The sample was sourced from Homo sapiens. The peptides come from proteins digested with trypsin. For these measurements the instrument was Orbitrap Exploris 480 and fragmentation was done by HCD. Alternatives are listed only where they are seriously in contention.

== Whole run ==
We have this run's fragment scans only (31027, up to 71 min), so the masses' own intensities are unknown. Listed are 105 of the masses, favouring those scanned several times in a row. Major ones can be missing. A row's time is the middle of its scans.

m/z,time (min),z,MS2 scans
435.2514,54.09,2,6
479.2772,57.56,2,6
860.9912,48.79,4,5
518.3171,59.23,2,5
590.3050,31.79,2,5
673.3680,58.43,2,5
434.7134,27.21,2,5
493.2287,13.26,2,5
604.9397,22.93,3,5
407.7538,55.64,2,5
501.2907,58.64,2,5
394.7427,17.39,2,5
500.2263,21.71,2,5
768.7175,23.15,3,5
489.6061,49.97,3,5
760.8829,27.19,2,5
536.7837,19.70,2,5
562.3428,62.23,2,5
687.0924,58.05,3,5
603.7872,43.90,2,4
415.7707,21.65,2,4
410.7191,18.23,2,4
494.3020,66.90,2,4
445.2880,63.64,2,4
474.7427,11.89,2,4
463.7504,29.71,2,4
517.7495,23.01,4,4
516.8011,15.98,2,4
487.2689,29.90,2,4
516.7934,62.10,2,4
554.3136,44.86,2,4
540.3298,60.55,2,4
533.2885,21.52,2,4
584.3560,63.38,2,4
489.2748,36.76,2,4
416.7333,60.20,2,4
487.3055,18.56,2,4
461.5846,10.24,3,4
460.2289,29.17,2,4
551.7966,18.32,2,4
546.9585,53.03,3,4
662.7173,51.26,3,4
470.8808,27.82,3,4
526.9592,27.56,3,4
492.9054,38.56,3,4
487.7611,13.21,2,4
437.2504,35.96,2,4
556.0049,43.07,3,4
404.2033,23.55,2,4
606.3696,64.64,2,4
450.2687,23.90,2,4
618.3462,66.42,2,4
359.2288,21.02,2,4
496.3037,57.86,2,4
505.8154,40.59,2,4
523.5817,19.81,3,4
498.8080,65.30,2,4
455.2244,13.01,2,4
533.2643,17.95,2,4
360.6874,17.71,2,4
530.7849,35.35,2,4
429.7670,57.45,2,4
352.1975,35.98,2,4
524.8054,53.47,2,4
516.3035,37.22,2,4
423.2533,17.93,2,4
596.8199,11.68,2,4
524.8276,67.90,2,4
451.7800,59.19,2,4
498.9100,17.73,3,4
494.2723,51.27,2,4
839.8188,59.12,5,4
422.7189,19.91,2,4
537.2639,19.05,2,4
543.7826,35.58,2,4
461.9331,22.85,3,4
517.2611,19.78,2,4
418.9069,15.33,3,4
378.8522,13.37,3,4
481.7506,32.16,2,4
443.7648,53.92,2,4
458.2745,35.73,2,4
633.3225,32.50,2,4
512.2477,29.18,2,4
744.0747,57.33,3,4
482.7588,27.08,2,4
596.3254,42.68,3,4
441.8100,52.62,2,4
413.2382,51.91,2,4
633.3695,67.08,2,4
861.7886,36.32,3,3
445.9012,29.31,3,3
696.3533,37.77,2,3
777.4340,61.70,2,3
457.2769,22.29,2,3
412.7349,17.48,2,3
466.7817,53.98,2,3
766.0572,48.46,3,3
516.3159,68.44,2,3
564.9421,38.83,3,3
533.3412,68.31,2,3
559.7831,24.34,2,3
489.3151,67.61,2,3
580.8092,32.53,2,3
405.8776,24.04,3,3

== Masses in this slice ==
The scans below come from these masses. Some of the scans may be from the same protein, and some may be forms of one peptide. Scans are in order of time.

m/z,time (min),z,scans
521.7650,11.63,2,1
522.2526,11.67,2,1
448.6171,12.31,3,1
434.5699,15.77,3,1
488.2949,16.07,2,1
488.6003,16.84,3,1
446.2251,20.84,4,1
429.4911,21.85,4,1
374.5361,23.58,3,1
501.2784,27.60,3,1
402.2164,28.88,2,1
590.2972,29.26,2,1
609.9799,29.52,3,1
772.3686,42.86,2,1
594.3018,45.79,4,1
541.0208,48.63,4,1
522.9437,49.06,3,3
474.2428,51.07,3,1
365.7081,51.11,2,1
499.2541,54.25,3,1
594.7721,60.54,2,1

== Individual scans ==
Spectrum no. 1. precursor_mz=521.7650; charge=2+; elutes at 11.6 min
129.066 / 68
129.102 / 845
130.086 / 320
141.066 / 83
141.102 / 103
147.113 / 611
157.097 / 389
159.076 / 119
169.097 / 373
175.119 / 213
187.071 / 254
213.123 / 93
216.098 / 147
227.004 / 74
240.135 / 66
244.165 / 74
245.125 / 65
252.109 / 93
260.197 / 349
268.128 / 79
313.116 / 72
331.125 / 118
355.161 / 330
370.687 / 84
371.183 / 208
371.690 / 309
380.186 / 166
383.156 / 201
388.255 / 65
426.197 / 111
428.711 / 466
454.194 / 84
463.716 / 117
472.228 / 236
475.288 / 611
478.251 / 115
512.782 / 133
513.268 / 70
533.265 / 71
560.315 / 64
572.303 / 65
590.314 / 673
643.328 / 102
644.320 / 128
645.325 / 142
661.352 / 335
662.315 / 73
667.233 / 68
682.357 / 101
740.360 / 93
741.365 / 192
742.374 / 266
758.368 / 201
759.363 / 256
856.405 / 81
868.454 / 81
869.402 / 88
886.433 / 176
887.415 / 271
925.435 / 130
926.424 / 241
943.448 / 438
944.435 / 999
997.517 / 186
Shortlist:
  VGE[-18.0106]NADSQIK	90%
Source protein: Histone H1.0 (H1-0, P07305)
Peak labels:
mz,ion
147.113,y1
260.197,y2
388.255,y3
475.288,y4
590.314,y5
661.352,y6
886.433,y8
943.448,y9
472.228,y9²⁺
157.097,b2
268.128,b3
130.086,y1-NH3
572.303,y5-H2O
644.320,y6-NH3
758.368,y7-NH3
869.402,y8-NH3
925.435,y9-H2O
926.424,y9-NH3
463.716,y9-NH3²⁺
129.102,a2
240.135,a3
159.076,AD-CO internal
187.071,AD internal
216.098,SQ internal
313.116,DSQ-H2O internal
331.125,DSQ internal

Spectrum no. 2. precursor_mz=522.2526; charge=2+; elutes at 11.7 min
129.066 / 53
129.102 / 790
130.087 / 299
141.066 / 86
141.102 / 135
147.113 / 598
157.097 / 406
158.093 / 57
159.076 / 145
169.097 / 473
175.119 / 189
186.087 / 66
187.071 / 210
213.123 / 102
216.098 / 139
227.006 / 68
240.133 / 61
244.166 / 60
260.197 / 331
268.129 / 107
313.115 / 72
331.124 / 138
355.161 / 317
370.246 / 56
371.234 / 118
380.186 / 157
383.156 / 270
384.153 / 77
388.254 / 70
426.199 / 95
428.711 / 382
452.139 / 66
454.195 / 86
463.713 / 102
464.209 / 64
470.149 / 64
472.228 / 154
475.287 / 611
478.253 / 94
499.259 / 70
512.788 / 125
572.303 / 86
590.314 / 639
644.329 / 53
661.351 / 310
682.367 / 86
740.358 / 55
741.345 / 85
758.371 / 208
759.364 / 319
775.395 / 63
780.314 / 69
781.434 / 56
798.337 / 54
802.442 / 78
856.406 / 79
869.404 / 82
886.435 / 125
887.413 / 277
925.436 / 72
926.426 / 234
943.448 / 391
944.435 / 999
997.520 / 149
Relative to scan 1, this peptide measures about 0.98 Da heavier. The peaks in common include scan 1's b2, y1, y2, y3, y4, y5 and y6. Moved by the same mass: that scan's y8 to 887.413, y9 to 944.435.
Shortlist:
  VGEN[-17.0265]ADSQIK	75%
  something unlisted	25%
Source protein: Histone H1.0 (H1-0, P07305), if the peptide is right
Peak labels:
mz,ion
147.113,y1
260.197,y2
388.254,y3
475.287,y4
590.314,y5
661.351,y6
758.371,y7
887.413,y8
944.435,y9
157.097,b2
383.156,b4
454.195,b5
130.087,y1-NH3
370.246,y3-H2O
572.303,y5-H2O
644.329,y6-NH3
740.358,y7-H2O
741.345,y7-NH3
869.404,y8-H2O
926.426,y9-H2O
463.713,y9-H2O²⁺
464.209,y9-NH3²⁺
268.129,b3-H2O
129.102,a2
355.161,a4
426.199,a5
159.076,GE-CO internal
187.071,GE internal
216.098,SQ internal
313.115,DSQ-H2O internal
331.124,DSQ internal

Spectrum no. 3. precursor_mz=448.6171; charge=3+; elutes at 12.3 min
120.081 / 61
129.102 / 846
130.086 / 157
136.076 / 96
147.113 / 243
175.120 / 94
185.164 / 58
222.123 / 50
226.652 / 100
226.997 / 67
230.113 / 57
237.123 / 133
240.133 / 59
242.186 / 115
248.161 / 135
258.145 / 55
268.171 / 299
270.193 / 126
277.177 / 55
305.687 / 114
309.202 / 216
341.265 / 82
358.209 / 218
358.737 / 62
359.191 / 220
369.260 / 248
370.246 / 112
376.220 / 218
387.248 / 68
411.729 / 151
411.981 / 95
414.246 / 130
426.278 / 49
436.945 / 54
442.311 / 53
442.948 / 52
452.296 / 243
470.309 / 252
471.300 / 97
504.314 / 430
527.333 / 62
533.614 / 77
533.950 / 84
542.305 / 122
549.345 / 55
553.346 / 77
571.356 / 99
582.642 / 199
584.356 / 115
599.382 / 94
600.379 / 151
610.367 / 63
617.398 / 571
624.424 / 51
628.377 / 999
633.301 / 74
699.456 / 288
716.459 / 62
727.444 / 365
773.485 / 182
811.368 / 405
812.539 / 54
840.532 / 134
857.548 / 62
Shortlist:
  RLVTTGVLKQTK	99%
Source protein: Histone H1.0 (H1-0, P07305)
Peak labels:
mz,ion
147.113,y1
248.161,y2
376.220,y3
504.314,y4
617.398,y5
309.202,y5²⁺
358.737,y6²⁺
773.485,y7
387.248,y7²⁺
270.193,b2
369.260,b3
470.309,b4
571.356,b5
628.377,b6
727.444,b7
840.532,b8
129.102,y1-H2O
130.086,y1-NH3
358.209,y3-H2O
359.191,y3-NH3
599.382,y5-H2O
452.296,b4-H2O
226.652,b4-H2O²⁺
553.346,b5-H2O
277.177,b5-H2O²⁺
610.367,b6-H2O
305.687,b6-H2O²⁺
341.265,a3
442.311,a4
600.379,a6
699.456,a7
812.539,a8
230.113,QT internal
240.133,TGV-H2O internal
242.186,LK internal
258.145,TGV internal
370.246,LKQ internal

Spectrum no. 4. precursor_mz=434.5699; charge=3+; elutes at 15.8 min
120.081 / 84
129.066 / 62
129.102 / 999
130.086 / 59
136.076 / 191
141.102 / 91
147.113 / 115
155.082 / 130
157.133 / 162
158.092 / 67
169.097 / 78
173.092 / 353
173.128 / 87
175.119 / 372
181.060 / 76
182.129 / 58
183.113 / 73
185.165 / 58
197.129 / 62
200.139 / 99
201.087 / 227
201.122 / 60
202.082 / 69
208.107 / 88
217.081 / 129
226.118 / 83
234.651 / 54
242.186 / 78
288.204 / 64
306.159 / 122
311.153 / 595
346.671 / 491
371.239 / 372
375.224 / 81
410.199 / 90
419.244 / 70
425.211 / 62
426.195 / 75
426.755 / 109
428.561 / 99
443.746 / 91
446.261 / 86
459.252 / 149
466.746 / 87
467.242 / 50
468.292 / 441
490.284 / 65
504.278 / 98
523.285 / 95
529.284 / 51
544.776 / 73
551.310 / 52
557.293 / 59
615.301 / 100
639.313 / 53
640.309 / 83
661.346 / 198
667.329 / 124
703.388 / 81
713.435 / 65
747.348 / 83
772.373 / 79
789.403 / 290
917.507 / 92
Shortlist:
  AEALKQGNAIMR	99%
Source protein: Nuclear pore complex protein Nup107 (NUP107, P57740)
Peak labels:
mz,ion
175.119,y1
306.159,y2
419.244,y3
490.284,y4
661.346,y6
789.403,y7
917.507,y8
459.252,y8²⁺
551.310,y10²⁺
201.087,b2
158.092,y1-NH3
772.373,y7-NH3
173.092,a2

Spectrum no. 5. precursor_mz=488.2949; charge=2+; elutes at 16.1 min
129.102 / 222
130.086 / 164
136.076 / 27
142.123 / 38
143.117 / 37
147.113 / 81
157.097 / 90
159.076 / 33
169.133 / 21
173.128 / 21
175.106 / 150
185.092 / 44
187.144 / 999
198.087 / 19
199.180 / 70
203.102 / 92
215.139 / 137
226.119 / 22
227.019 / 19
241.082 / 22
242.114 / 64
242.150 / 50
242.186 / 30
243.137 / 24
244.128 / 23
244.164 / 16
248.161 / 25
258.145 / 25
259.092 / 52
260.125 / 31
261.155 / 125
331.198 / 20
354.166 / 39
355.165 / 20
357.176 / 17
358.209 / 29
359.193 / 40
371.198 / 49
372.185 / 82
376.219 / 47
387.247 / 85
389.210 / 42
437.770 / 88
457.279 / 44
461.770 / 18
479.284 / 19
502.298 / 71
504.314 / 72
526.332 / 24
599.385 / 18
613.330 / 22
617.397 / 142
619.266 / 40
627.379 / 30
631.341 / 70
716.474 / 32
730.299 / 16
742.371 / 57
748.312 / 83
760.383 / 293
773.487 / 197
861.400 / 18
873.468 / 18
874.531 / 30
Against scan 3, this peptide measures about 368.25 Da lighter. Shared peaks include scan 3's y1, y2, y3, y4, y5, y7 and y7²⁺. Moved by the same mass: scan 3's b5 to 203.102 (b2 here), b6 to 260.125 (b3 here), b7 to 359.193 (b4 here).
Shortlist:
  TTGVLKQTK	99%
Source protein: Histone H1.0 (H1-0, P07305)
Peak labels:
mz,ion
147.113,y1
248.161,y2
376.219,y3
504.314,y4
617.397,y5
716.474,y6
773.487,y7
387.247,y7²⁺
874.531,y8
437.770,y8²⁺
203.102,b2
260.125,b3
359.193,b4
129.102,y1-H2O
130.086,y1-NH3
358.209,y3-H2O
599.385,y5-H2O
185.092,b2-H2O
242.114,b3-H2O
175.106,a2
331.198,a4
479.284,precursor-H2O²⁺
258.145,TGV internal

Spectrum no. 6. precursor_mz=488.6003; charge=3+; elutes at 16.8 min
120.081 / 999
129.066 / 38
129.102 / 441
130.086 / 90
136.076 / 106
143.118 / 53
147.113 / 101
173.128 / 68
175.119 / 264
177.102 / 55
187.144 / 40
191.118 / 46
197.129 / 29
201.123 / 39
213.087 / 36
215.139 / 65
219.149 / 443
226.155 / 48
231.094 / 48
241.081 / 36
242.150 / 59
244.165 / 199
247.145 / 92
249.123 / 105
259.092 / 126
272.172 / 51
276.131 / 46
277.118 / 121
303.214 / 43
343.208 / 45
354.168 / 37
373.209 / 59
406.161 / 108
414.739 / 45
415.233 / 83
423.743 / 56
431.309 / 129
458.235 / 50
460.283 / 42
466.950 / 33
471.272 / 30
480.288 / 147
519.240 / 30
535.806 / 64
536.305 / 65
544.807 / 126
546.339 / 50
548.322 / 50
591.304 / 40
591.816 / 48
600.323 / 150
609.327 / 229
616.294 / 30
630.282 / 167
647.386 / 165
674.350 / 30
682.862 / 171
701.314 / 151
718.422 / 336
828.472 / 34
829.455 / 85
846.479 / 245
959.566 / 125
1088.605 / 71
Shortlist:
  VFEELQATDKKR	99%
Source protein: Nuclear pore complex protein Nup107 (NUP107, P57740)
Peak labels:
mz,ion
175.119,y1
303.214,y2
431.309,y3
546.339,y4
647.386,y5
718.422,y6
846.479,y7
423.743,y7²⁺
959.566,y8
480.288,y8²⁺
1088.605,y9
544.807,y9²⁺
609.327,y10²⁺
682.862,y11²⁺
247.145,b2
828.472,y7-H2O
829.455,y7-NH3
414.739,y7-H2O²⁺
415.233,y7-NH3²⁺
535.806,y9-H2O²⁺
600.323,y10-H2O²⁺
674.350,y11-NH3²⁺
219.149,a2
241.081,EE-H2O internal
242.150,LQ internal
249.123,FE-CO internal
259.092,EE internal
277.118,FE internal
406.161,FEE internal
120.081,F immonium
536.305,y9-H2O²⁺ 13C

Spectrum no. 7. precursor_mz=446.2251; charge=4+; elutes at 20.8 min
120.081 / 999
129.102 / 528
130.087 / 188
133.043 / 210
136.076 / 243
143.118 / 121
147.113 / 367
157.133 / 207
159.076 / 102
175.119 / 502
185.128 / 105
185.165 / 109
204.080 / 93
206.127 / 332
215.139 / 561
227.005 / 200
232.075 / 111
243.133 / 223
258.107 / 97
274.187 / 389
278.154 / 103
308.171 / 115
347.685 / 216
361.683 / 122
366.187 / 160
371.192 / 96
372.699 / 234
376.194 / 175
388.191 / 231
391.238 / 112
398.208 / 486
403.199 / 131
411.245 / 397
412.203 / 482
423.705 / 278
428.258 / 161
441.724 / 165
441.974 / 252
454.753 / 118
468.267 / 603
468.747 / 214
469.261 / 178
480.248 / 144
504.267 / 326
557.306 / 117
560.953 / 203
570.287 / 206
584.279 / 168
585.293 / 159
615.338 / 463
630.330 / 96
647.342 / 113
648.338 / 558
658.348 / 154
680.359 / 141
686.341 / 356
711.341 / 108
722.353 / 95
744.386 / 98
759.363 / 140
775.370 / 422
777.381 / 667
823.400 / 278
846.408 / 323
Shortlist:
  TGLREEHLAC[+57.0215]FGHVR	99%
Source protein: Coiled-coil domain-containing protein 97 (CCDC97, Q96F63)
Peak labels:
mz,ion
175.119,y1
274.187,y2
411.245,y3
206.127,y3²⁺
468.267,y4
615.338,y5
308.171,y5²⁺
775.370,y6
388.191,y6²⁺
846.408,y7
423.705,y7²⁺
480.248,y8²⁺
366.187,y9³⁺
560.953,y14³⁺
159.076,b2
428.258,b4
557.306,b5
686.341,b6
823.400,b7
412.203,b7²⁺
468.747,b8²⁺
504.267,b9²⁺
584.279,b10²⁺
403.199,b7-H2O²⁺
658.348,a6
441.724,precursor-H2O⁴⁺
441.974,precursor-NH3⁴⁺
157.133,LA-CO internal
185.128,LA internal
204.080,AC[+57.0215]-CO internal
232.075,AC[+57.0215] internal
120.081,F immonium
133.043,C(cam) immonium

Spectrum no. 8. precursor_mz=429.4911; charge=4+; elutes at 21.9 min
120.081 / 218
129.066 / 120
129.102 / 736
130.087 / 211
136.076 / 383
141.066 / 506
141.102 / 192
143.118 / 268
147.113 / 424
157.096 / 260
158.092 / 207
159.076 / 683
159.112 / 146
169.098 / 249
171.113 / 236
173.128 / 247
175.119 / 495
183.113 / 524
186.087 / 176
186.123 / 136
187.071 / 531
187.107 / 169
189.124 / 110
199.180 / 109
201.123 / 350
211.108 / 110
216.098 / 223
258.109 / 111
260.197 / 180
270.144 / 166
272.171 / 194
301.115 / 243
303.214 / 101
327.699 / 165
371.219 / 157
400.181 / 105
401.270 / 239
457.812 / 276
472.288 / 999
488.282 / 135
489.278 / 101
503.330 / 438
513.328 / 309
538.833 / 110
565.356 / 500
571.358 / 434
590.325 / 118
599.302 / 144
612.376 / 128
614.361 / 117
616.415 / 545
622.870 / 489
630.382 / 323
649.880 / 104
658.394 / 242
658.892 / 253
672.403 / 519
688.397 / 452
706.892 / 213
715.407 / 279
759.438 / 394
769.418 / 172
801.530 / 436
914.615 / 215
Shortlist:
  VGENADSQIK[+57.0215]LSIKR	90%
Source protein: Histone H1.0 (H1-0, P07305)
Peak labels:
mz,ion
175.119,y1
303.214,y2
503.330,y4
616.415,y5
801.530,y6
401.270,y6²⁺
914.615,y7
457.812,y7²⁺
565.356,y9²⁺
622.870,y10²⁺
658.394,y11²⁺
715.407,y12²⁺
157.096,b2
400.181,b4
158.092,y1-NH3
513.328,y8-NH3²⁺
614.361,y10-NH3²⁺
649.880,y11-NH3²⁺
706.892,y12-NH3²⁺
129.102,a2
301.115,GEN internal
658.892,y11²⁺ 13C

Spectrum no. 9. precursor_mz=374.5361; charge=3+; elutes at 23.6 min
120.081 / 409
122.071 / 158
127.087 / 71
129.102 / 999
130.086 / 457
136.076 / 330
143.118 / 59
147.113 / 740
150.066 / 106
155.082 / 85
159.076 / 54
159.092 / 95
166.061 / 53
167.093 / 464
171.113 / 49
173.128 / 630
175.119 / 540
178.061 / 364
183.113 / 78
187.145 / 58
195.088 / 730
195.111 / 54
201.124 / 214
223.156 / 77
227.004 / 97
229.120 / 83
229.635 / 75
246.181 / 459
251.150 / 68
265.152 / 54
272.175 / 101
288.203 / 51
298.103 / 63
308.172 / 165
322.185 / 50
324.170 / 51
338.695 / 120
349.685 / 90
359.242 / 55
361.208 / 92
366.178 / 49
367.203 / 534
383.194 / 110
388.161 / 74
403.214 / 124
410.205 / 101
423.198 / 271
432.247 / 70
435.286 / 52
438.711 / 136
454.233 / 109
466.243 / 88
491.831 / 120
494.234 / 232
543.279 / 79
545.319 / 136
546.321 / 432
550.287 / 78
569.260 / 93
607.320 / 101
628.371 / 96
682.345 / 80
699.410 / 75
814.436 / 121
Shortlist:
  GHLDALT[-18.0106]ADVK	90%
Source protein: Nuclear pore complex protein Nup107 (NUP107, P57740)
Peak labels:
mz,ion
147.113,y1
246.181,y2
361.208,y3
432.247,y4
628.371,y6
699.410,y7
814.436,y8
195.088,b2
308.172,b3
423.198,b4
494.234,b5
607.320,b6
438.711,b9²⁺
129.102,y1-H2O
130.086,y1-NH3
167.093,a2
466.243,a5
366.178,HLD internal
383.194,DALT[-18.0106] internal

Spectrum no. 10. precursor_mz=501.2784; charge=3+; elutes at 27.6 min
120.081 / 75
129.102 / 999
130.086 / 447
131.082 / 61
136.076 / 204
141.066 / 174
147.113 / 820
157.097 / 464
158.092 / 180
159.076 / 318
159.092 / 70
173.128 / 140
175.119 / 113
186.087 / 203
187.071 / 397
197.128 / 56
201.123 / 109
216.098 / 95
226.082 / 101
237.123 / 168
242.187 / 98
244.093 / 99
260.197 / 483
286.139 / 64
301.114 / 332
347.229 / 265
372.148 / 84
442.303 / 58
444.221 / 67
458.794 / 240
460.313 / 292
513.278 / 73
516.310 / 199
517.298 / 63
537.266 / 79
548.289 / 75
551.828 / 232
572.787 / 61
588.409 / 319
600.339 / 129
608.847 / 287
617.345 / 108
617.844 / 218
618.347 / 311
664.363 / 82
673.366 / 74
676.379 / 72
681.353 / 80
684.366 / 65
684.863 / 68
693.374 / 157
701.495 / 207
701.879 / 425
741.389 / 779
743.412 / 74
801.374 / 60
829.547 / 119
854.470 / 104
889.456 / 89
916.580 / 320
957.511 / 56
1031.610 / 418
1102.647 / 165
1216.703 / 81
Relative to scan 8, the neutral mass is about 213.12 Da lighter. Recurring here: scan 8's b2. Shifted by that mass, divided by the ion's charge: that scan's y6 to 588.409 (y5 here), y7 to 701.495 (y6 here), y9²⁺ to 458.794 (y8²⁺ here), y10²⁺ to 516.310 (y9²⁺ here), y11²⁺ to 551.828 (y10²⁺ here).
Shortlist:
  VGENADSQIKLSIK	99%
Source protein: Histone H1.0 (H1-0, P07305)
Peak labels:
mz,ion
147.113,y1
260.197,y2
347.229,y3
460.313,y4
588.409,y5
701.495,y6
829.547,y7
916.580,y8
458.794,y8²⁺
1031.610,y9
516.310,y9²⁺
1102.647,y10
551.828,y10²⁺
608.847,y11²⁺
673.366,y12²⁺
701.879,y13²⁺
157.097,b2
286.139,b3
130.086,y1-NH3
242.187,y2-H2O
442.303,y4-H2O
600.339,y11-NH3²⁺
664.363,y12-H2O²⁺
693.374,y13-NH3²⁺
129.102,a2
158.092,NA-CO internal
159.076,GE-CO internal
173.128,LS-CO internal
186.087,NA internal
187.071,GE internal
201.123,LS internal
216.098,SQ internal
226.082,EN-H2O internal
244.093,EN internal
301.114,GEN internal
372.148,GENA internal

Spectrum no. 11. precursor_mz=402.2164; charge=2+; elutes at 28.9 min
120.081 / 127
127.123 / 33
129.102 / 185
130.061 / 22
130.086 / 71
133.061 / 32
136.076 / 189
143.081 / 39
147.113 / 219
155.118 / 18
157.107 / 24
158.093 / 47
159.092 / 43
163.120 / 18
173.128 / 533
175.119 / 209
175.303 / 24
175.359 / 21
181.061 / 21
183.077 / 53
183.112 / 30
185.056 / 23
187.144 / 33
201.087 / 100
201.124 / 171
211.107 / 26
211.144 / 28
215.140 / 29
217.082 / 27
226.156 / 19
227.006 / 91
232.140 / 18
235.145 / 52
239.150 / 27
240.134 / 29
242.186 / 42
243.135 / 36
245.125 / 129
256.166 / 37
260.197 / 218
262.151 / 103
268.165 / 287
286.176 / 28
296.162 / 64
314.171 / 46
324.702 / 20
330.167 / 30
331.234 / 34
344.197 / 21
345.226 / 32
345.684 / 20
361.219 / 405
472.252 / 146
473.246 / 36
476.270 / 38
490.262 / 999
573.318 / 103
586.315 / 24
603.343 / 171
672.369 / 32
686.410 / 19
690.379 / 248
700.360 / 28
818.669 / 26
Shortlist:
  [+42.0106]-ASLEVSR	99%
Source protein: Dolichol-phosphate mannosyltransferase subunit 1 (DPM1, O60762)
Peak labels:
mz,ion
175.119,y1
262.151,y2
361.219,y3
490.262,y4
603.343,y5
690.379,y6
201.087,b2
314.171,b3
157.107,y1-H2O
158.093,y1-NH3
245.125,y2-NH3
344.197,y3-NH3
472.252,y4-H2O
586.315,y5-NH3
672.369,y6-H2O
183.077,b2-H2O
296.162,b3-H2O
286.176,a3
173.128,SL-CO internal
183.112,SL-H2O internal
201.124,SL internal
215.140,LE-CO internal
243.135,LE internal
330.167,SLE internal

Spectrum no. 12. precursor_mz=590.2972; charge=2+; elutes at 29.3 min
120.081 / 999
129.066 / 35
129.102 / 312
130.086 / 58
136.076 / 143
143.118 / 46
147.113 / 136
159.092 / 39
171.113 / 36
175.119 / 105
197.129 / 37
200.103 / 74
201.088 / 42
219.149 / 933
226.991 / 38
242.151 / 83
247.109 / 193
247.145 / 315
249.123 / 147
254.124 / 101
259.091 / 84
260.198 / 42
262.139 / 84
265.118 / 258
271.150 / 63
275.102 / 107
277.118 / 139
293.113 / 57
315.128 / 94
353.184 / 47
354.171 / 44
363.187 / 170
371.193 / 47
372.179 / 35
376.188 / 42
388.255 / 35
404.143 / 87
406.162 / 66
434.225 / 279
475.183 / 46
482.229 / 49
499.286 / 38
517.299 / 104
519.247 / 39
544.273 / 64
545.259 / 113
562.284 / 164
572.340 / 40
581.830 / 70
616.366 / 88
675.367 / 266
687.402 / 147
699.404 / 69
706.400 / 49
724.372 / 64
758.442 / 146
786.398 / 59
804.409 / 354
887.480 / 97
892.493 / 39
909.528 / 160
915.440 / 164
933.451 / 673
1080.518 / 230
Against scan 6, the neutral mass is about 284.20 Da lighter. Recurring here: scan 6's b2. Shifted by that mass: scan 6's y3 to 147.113 (y1 here), y4 to 262.139 (y2 here), y5 to 363.187 (y3 here), y6 to 434.225 (y4 here), y7 to 562.284 (y5 here).
Shortlist:
  VFEELQATDK	99%
Source protein: Nuclear pore complex protein Nup107 (NUP107, P57740)
Peak labels:
mz,ion
147.113,y1
262.139,y2
363.187,y3
434.225,y4
562.284,y5
675.367,y6
804.409,y7
933.451,y8
1080.518,y9
247.145,b2
376.188,b3
129.102,y1-H2O
130.086,y1-NH3
544.273,y5-H2O
545.259,y5-NH3
786.398,y7-H2O
915.440,y8-H2O
219.149,a2
200.103,QA internal
242.151,LQ internal
249.123,FE-CO internal
259.091,EE internal
277.118,FE internal
353.184,ELQ-H2O internal
371.193,ELQ internal
372.179,EEL internal
406.162,FEE internal
519.247,FEEL internal
120.081,F immonium

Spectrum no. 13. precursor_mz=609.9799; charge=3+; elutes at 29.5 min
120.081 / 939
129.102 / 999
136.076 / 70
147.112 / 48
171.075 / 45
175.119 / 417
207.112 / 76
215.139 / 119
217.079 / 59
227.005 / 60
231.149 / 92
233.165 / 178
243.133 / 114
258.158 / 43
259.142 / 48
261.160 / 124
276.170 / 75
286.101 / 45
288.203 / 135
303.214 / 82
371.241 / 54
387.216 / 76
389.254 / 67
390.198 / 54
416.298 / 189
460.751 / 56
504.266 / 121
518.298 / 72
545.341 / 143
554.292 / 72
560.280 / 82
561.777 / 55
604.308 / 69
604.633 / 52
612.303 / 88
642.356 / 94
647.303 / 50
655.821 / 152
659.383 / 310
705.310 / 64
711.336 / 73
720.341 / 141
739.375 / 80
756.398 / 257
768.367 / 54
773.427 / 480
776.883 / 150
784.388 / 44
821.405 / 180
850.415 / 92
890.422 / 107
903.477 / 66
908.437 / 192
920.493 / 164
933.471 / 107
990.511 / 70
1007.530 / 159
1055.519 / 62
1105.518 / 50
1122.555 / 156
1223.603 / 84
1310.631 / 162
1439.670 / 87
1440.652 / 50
Shortlist:
  KFLESTDSFNNELKR	99%
Source protein: SWI/SNF-related matrix-associated actin-dependent regulator of chromatin subfamily E member 1 (SMARCE1, Q969G3)
Peak labels:
mz,ion
175.119,y1
303.214,y2
416.298,y3
545.341,y4
659.383,y5
773.427,y6
387.216,y6²⁺
920.493,y7
460.751,y7²⁺
1007.530,y8
504.266,y8²⁺
1122.555,y9
561.777,y9²⁺
1223.603,y10
612.303,y10²⁺
1310.631,y11
655.821,y11²⁺
1439.670,y12
720.341,y12²⁺
776.883,y13²⁺
850.415,y14²⁺
276.170,b2
389.254,b3
518.298,b4
821.405,b7
908.437,b8
642.356,y5-NH3
756.398,y6-NH3
903.477,y7-NH3
1105.518,y9-NH3
647.303,y11-NH3²⁺
711.336,y12-H2O²⁺
768.367,y13-NH3²⁺
258.158,b2-H2O
259.142,b2-NH3
371.241,b3-H2O
890.422,b8-H2O
604.308,precursor-NH3³⁺
215.139,LE-CO internal
233.165,FL-CO internal
243.133,LE internal
261.160,FL internal
120.081,F immonium

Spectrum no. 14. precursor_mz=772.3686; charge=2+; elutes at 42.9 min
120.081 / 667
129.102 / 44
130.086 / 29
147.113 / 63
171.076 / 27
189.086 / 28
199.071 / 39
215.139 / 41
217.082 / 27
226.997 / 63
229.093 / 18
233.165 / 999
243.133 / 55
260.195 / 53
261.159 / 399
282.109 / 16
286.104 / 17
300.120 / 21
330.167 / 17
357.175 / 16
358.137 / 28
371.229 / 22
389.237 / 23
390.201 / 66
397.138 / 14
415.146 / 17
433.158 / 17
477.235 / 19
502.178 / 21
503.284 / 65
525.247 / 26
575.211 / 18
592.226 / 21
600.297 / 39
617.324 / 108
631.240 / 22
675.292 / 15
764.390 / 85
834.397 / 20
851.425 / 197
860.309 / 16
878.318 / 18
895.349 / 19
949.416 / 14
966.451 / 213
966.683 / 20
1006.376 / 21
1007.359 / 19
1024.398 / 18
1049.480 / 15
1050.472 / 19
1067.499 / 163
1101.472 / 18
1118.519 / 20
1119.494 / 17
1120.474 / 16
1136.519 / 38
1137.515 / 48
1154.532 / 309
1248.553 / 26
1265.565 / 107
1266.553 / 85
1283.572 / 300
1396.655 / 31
Shortlist:
  FLESTDSFNNELK	99%
Source protein: SWI/SNF-related matrix-associated actin-dependent regulator of chromatin subfamily E member 1 (SMARCE1, Q969G3)
Peak labels:
mz,ion
147.113,y1
260.195,y2
389.237,y3
503.284,y4
617.324,y5
764.390,y6
851.425,y7
966.451,y8
1067.499,y9
1154.532,y10
1283.572,y11
1396.655,y12
261.159,b2
390.201,b3
477.235,b4
129.102,y1-H2O
130.086,y1-NH3
371.229,y3-H2O
600.297,y5-NH3
834.397,y7-NH3
949.416,y8-NH3
1049.480,y9-H2O
1050.472,y9-NH3
525.247,y9-H2O²⁺
1136.519,y10-H2O
1265.565,y11-H2O
675.292,b6-H2O
233.165,a2
171.076,ST-H2O internal
189.086,ST internal
199.071,ES-H2O internal
215.139,LE-CO internal
217.082,ES internal
229.093,NN internal
243.133,LE internal
330.167,LES internal
357.175,NEL internal
358.137,NNE internal
433.158,ESTD internal
120.081,F immonium
1137.515,y10-H2O 13C

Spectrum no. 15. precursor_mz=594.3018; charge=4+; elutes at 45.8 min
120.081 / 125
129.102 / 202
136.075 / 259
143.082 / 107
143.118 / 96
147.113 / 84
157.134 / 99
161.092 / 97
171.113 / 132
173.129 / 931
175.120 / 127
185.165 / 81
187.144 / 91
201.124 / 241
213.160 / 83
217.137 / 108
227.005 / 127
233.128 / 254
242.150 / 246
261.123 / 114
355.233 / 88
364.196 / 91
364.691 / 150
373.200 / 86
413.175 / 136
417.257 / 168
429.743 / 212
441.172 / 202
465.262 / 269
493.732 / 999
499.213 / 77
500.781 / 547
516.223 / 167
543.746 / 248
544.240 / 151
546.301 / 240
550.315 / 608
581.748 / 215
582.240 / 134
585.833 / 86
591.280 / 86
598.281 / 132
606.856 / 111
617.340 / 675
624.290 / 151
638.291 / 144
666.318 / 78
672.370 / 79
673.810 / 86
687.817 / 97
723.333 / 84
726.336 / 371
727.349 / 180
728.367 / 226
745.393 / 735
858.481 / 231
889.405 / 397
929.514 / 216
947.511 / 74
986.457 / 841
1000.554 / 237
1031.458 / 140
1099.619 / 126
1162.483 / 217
Shortlist:
  STDHPKYSDMIVAAIQAEKNR	99%
Source protein: Histone H1.0 (H1-0, P07305)
Peak labels:
mz,ion
175.120,y1
417.257,y3
546.301,y4
617.340,y5
745.393,y6
373.200,y6²⁺
858.481,y7
429.743,y7²⁺
929.514,y8
465.262,y8²⁺
1000.554,y9
500.781,y9²⁺
1099.619,y10
550.315,y10²⁺
606.856,y11²⁺
672.370,y12²⁺
441.172,b4
666.318,b6
1031.458,b9
516.223,b9²⁺
1162.483,b10
581.748,b10²⁺
638.291,b11²⁺
687.817,b12²⁺
723.333,b13²⁺
728.367,y6-NH3
364.196,y6-H2O²⁺
364.691,y6-NH3²⁺
161.092,a2
413.175,a4
143.082,AA internal
143.118,VA-CO internal
171.113,VA internal
185.165,IV-CO internal
213.160,IV internal
242.150,IQ internal
355.233,IVAA internal
591.280,PKYSD internal
136.075,Y immonium

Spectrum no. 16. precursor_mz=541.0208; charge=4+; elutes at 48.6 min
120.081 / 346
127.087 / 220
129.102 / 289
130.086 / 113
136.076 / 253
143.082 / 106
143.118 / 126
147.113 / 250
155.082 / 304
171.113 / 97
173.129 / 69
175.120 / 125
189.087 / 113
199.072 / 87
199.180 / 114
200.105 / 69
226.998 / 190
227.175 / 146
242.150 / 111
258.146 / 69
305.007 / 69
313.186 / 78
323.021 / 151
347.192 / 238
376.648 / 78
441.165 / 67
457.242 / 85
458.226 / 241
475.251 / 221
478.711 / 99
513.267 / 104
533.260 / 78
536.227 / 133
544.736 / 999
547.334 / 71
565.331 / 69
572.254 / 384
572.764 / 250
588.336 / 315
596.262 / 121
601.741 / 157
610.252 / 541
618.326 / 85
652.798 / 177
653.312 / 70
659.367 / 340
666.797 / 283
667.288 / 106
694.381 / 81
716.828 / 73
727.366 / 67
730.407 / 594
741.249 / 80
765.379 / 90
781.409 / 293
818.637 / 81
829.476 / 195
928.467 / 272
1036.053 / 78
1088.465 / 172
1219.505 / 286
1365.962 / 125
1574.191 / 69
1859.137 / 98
Shortlist:
  STDHPK[+57.0215]YSDMIVAAIQAEK	55%
  STDH[+57.0215]PKYSDMIVAAIQAEK	5%
  STDHPKYSD[+57.0215]MIVAAIQAEK	5%
  something unlisted	35%
Positional isomers that this scan does not fully resolve.
Source protein: Histone H1.0 (H1-0, P07305), if the peptide is right
Peak labels under the best match:
mz,ion
147.113,y1
347.192,y3
475.251,y4
588.336,y5
659.367,y6
730.407,y7
829.476,y8
189.087,b2
1088.465,b9
544.736,b9²⁺
1219.505,b10
610.252,b10²⁺
666.797,b11²⁺
129.102,y1-H2O
130.086,y1-NH3
258.146,y2-H2O
457.242,y4-H2O
458.226,y4-NH3
478.711,b8-NH3²⁺
536.227,b9-NH3²⁺
601.741,b10-NH3²⁺
143.082,AA internal
143.118,VA-CO internal
171.113,VA internal
200.105,QA internal
242.150,IQ internal
313.186,AIQ internal
136.076,Y immonium

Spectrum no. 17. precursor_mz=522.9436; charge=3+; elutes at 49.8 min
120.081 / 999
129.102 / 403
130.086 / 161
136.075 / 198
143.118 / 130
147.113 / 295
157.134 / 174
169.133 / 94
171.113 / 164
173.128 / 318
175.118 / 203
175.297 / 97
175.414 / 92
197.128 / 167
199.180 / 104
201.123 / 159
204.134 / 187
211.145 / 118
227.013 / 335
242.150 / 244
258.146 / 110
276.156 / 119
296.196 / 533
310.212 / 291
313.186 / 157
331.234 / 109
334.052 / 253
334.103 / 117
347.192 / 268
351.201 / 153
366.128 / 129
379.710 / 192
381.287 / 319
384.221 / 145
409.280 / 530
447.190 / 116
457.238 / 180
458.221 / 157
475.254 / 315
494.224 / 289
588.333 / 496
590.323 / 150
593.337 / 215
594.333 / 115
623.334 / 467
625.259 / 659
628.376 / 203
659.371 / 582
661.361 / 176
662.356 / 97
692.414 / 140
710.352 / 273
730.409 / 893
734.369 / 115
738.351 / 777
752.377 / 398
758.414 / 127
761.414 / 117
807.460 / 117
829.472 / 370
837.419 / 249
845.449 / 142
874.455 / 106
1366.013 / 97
Shortlist:
  KYSDMIVAAIQAEK	99%
Source protein: Histone H1.0 (H1-0, P07305)
Peak labels:
mz,ion
147.113,y1
276.156,y2
347.192,y3
475.254,y4
588.333,y5
659.371,y6
730.409,y7
829.472,y8
494.224,b4
625.259,b5
738.351,b6
837.419,b7
129.102,y1-H2O
130.086,y1-NH3
258.146,y2-H2O
457.238,y4-H2O
458.221,y4-NH3
351.201,a3
710.352,a6
242.150,VAA internal
313.186,AIQ internal
334.103,SDM internal
366.128,YSD internal
384.221,AAIQ internal
447.190,SDMI internal
136.075,Y immonium

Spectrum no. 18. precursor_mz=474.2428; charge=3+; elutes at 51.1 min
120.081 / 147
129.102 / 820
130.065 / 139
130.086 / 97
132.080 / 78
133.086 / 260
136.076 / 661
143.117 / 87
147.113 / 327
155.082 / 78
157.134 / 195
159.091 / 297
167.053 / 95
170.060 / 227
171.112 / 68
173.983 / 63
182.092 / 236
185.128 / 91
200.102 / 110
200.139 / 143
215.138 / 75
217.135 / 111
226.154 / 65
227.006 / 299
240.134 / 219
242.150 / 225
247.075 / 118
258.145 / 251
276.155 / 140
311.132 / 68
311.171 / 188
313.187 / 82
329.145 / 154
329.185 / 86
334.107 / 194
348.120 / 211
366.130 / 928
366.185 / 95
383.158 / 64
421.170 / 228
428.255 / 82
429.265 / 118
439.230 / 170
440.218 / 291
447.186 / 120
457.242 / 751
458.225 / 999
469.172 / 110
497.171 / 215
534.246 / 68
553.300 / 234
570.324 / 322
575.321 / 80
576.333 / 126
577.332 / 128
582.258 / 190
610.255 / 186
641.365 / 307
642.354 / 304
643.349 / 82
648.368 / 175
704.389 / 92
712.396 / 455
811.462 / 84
Shortlist:
  YSDMIVAAIQAE[-18.0106]K	90%
Source protein: Histone H1.0 (H1-0, P07305)
Peak labels:
mz,ion
147.113,y1
258.145,y2
329.185,y3
457.242,y4
570.324,y5
641.365,y6
712.396,y7
811.462,y8
366.130,b3
497.171,b4
610.255,b5
129.102,y1-H2O
130.086,y1-NH3
240.134,y2-H2O
311.171,y3-H2O
439.230,y4-H2O
440.218,y4-NH3
553.300,y5-NH3
348.120,b3-H2O
469.172,a4
582.258,a5
143.117,VA-CO internal
157.134,AI-CO internal
171.112,VA internal
185.128,AI internal
200.102,QA internal
242.150,IQ internal
247.075,DM internal
313.187,AIQ internal
334.107,SDM internal
136.076,Y immonium

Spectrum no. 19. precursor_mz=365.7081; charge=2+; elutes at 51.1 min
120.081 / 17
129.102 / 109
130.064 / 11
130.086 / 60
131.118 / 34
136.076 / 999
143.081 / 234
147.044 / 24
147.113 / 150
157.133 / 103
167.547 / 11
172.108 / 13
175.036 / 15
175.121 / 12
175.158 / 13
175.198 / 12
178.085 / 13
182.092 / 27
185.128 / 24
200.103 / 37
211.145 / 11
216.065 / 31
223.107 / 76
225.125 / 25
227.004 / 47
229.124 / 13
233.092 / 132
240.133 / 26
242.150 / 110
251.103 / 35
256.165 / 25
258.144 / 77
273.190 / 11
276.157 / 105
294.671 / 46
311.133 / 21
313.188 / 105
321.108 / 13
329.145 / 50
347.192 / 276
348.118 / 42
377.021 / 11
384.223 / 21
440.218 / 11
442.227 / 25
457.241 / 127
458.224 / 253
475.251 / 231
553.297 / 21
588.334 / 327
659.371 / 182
Against scan 17, the neutral mass is about 836.41 Da lighter. The peaks in common include scan 17's y1, y2, y3, y4, y5 and y6.
Shortlist:
  AAIQAEK	99%
Source protein: Histone H1.0 (H1-0, P07305) (or a close relative)
Peak labels:
mz,ion
147.113,y1
276.157,y2
347.192,y3
475.251,y4
588.334,y5
294.671,y5²⁺
659.371,y6
143.081,b2
256.165,b3
384.223,b4
129.102,y1-H2O
130.086,y1-NH3
258.144,y2-H2O
457.241,y4-H2O
458.224,y4-NH3
229.124,y4-H2O²⁺
157.133,AI-CO internal
172.108,QA-CO internal
185.128,AI internal
200.103,QA internal
242.150,IQ internal
311.133,QAE-H2O internal
313.188,AIQ internal
329.145,QAE internal
442.227,IQAE internal

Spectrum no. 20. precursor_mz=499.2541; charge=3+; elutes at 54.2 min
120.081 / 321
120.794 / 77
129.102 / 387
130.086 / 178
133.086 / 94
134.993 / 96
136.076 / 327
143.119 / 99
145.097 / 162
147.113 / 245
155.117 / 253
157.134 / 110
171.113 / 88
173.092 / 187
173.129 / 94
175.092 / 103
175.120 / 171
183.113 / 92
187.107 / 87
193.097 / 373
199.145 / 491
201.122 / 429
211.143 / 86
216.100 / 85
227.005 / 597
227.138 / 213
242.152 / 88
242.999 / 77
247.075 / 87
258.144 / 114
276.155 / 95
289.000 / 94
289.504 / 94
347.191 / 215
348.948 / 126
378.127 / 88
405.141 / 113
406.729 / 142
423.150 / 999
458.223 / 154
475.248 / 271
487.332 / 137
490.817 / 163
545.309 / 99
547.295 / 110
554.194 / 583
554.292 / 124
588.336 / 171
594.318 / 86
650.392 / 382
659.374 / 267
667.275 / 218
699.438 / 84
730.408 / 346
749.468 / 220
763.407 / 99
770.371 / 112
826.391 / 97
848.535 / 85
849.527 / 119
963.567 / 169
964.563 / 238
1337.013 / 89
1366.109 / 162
Compared with scan 17, this peptide measures about 71.07 Da lighter. Recurring here: scan 17's y1, y2, y3, y4, y5, y6 and y7. Shifted by that mass: that scan's b4 to 423.150 (b3 here), b5 to 554.194 (b4 here), b6 to 667.275 (b5 here).
Shortlist:
  [+57.0215]-YSDMIVAAIQAEK	75%
  something unlisted	25%
Source protein: Histone H1.0 (H1-0, P07305), if the peptide is right
Peak labels:
mz,ion
147.113,y1
276.155,y2
347.191,y3
475.248,y4
588.336,y5
659.374,y6
730.408,y7
423.150,b3
554.194,b4
667.275,b5
129.102,y1-H2O
130.086,y1-NH3
258.144,y2-H2O
458.223,y4-NH3
406.729,y8-NH3²⁺
405.141,b3-H2O
193.097,a1
242.152,VAA internal
136.076,Y immonium

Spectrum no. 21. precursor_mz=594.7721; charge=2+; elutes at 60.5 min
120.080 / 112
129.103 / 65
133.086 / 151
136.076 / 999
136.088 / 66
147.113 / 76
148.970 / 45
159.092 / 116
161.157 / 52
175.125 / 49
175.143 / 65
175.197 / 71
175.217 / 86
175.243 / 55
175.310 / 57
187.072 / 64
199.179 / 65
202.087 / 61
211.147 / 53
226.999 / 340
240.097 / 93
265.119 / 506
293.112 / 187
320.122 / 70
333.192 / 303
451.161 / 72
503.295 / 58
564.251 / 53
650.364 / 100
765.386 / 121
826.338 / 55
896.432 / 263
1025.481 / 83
Shortlist:
  YEMDFGIWK	99%
Source protein: Nuclear pore complex protein Nup107 (NUP107, P57740)
Peak labels:
mz,ion
147.113,y1
333.192,y2
503.295,y4
650.364,y5
765.386,y6
896.432,y7
1025.481,y8
293.112,b2
129.103,y1-H2O
265.119,a2
320.122,DFG internal
451.161,MDFG internal
120.080,F immonium
136.076,Y immonium
159.092,W immonium

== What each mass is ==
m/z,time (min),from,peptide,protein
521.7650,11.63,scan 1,VGE[-18.0106]NADSQIK,H1-0
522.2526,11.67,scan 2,VGEN[-17.0265]ADSQIK (uncertain),"H1-0, if the peptide is right"
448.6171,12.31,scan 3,RLVTTGVLKQTK,H1-0
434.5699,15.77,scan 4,AEALKQGNAIMR,NUP107
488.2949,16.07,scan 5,TTGVLKQTK,H1-0
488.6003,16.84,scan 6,VFEELQATDKKR,NUP107
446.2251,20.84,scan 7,TGLREEHLAC[+57.0215]FGHVR,CCDC97
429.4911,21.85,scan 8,VGENADSQIK[+57.0215]LSIKR,H1-0
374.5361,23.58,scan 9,GHLDALT[-18.0106]ADVK,NUP107
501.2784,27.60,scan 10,VGENADSQIKLSIK,H1-0
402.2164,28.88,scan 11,[+42.0106]-ASLEVSR,DPM1
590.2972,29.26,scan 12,VFEELQATDK,NUP107
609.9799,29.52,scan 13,KFLESTDSFNNELKR,SMARCE1
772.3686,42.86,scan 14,FLESTDSFNNELK,SMARCE1
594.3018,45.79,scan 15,STDHPKYSDMIVAAIQAEKNR,H1-0
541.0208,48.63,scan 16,STDHPK[+57.0215]YSDMIVAAIQAEK (uncertain),"H1-0, if the peptide is right"
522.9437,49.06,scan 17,KYSDMIVAAIQAEK,H1-0
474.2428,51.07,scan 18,YSDMIVAAIQAE[-18.0106]K,H1-0
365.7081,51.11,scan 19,AAIQAEK,H1-0 (or a close relative)
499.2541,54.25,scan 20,[+57.0215]-YSDMIVAAIQAEK (uncertain),"H1-0, if the peptide is right"
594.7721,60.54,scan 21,YEMDFGIWK,NUP107

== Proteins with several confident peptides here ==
- Scans 1, 3, 5, 8, 10, 15, 17, 18 and 19: 9 peptides of Histone H1.0 (H1-0, P07305). These scans cover residues 22-42 and 60-85 of its 194 residues. 1 of the peptides could also come from a close relative. Scans 2, 16 and 20 may belong here too.
- Scans 4, 6, 9, 12 and 21: 5 peptides of Nuclear pore complex protein Nup107 (NUP107, P57740). These scans cover residues 492-503, 686-697 and 795-814 of its 925 residues.
- Scans 13 and 14: 2 peptides of SWI/SNF-related matrix-associated actin-dependent regulator of chromatin subfamily E member 1 (SMARCE1, Q969G3). These scans cover residues 258-272 of its 411 residues.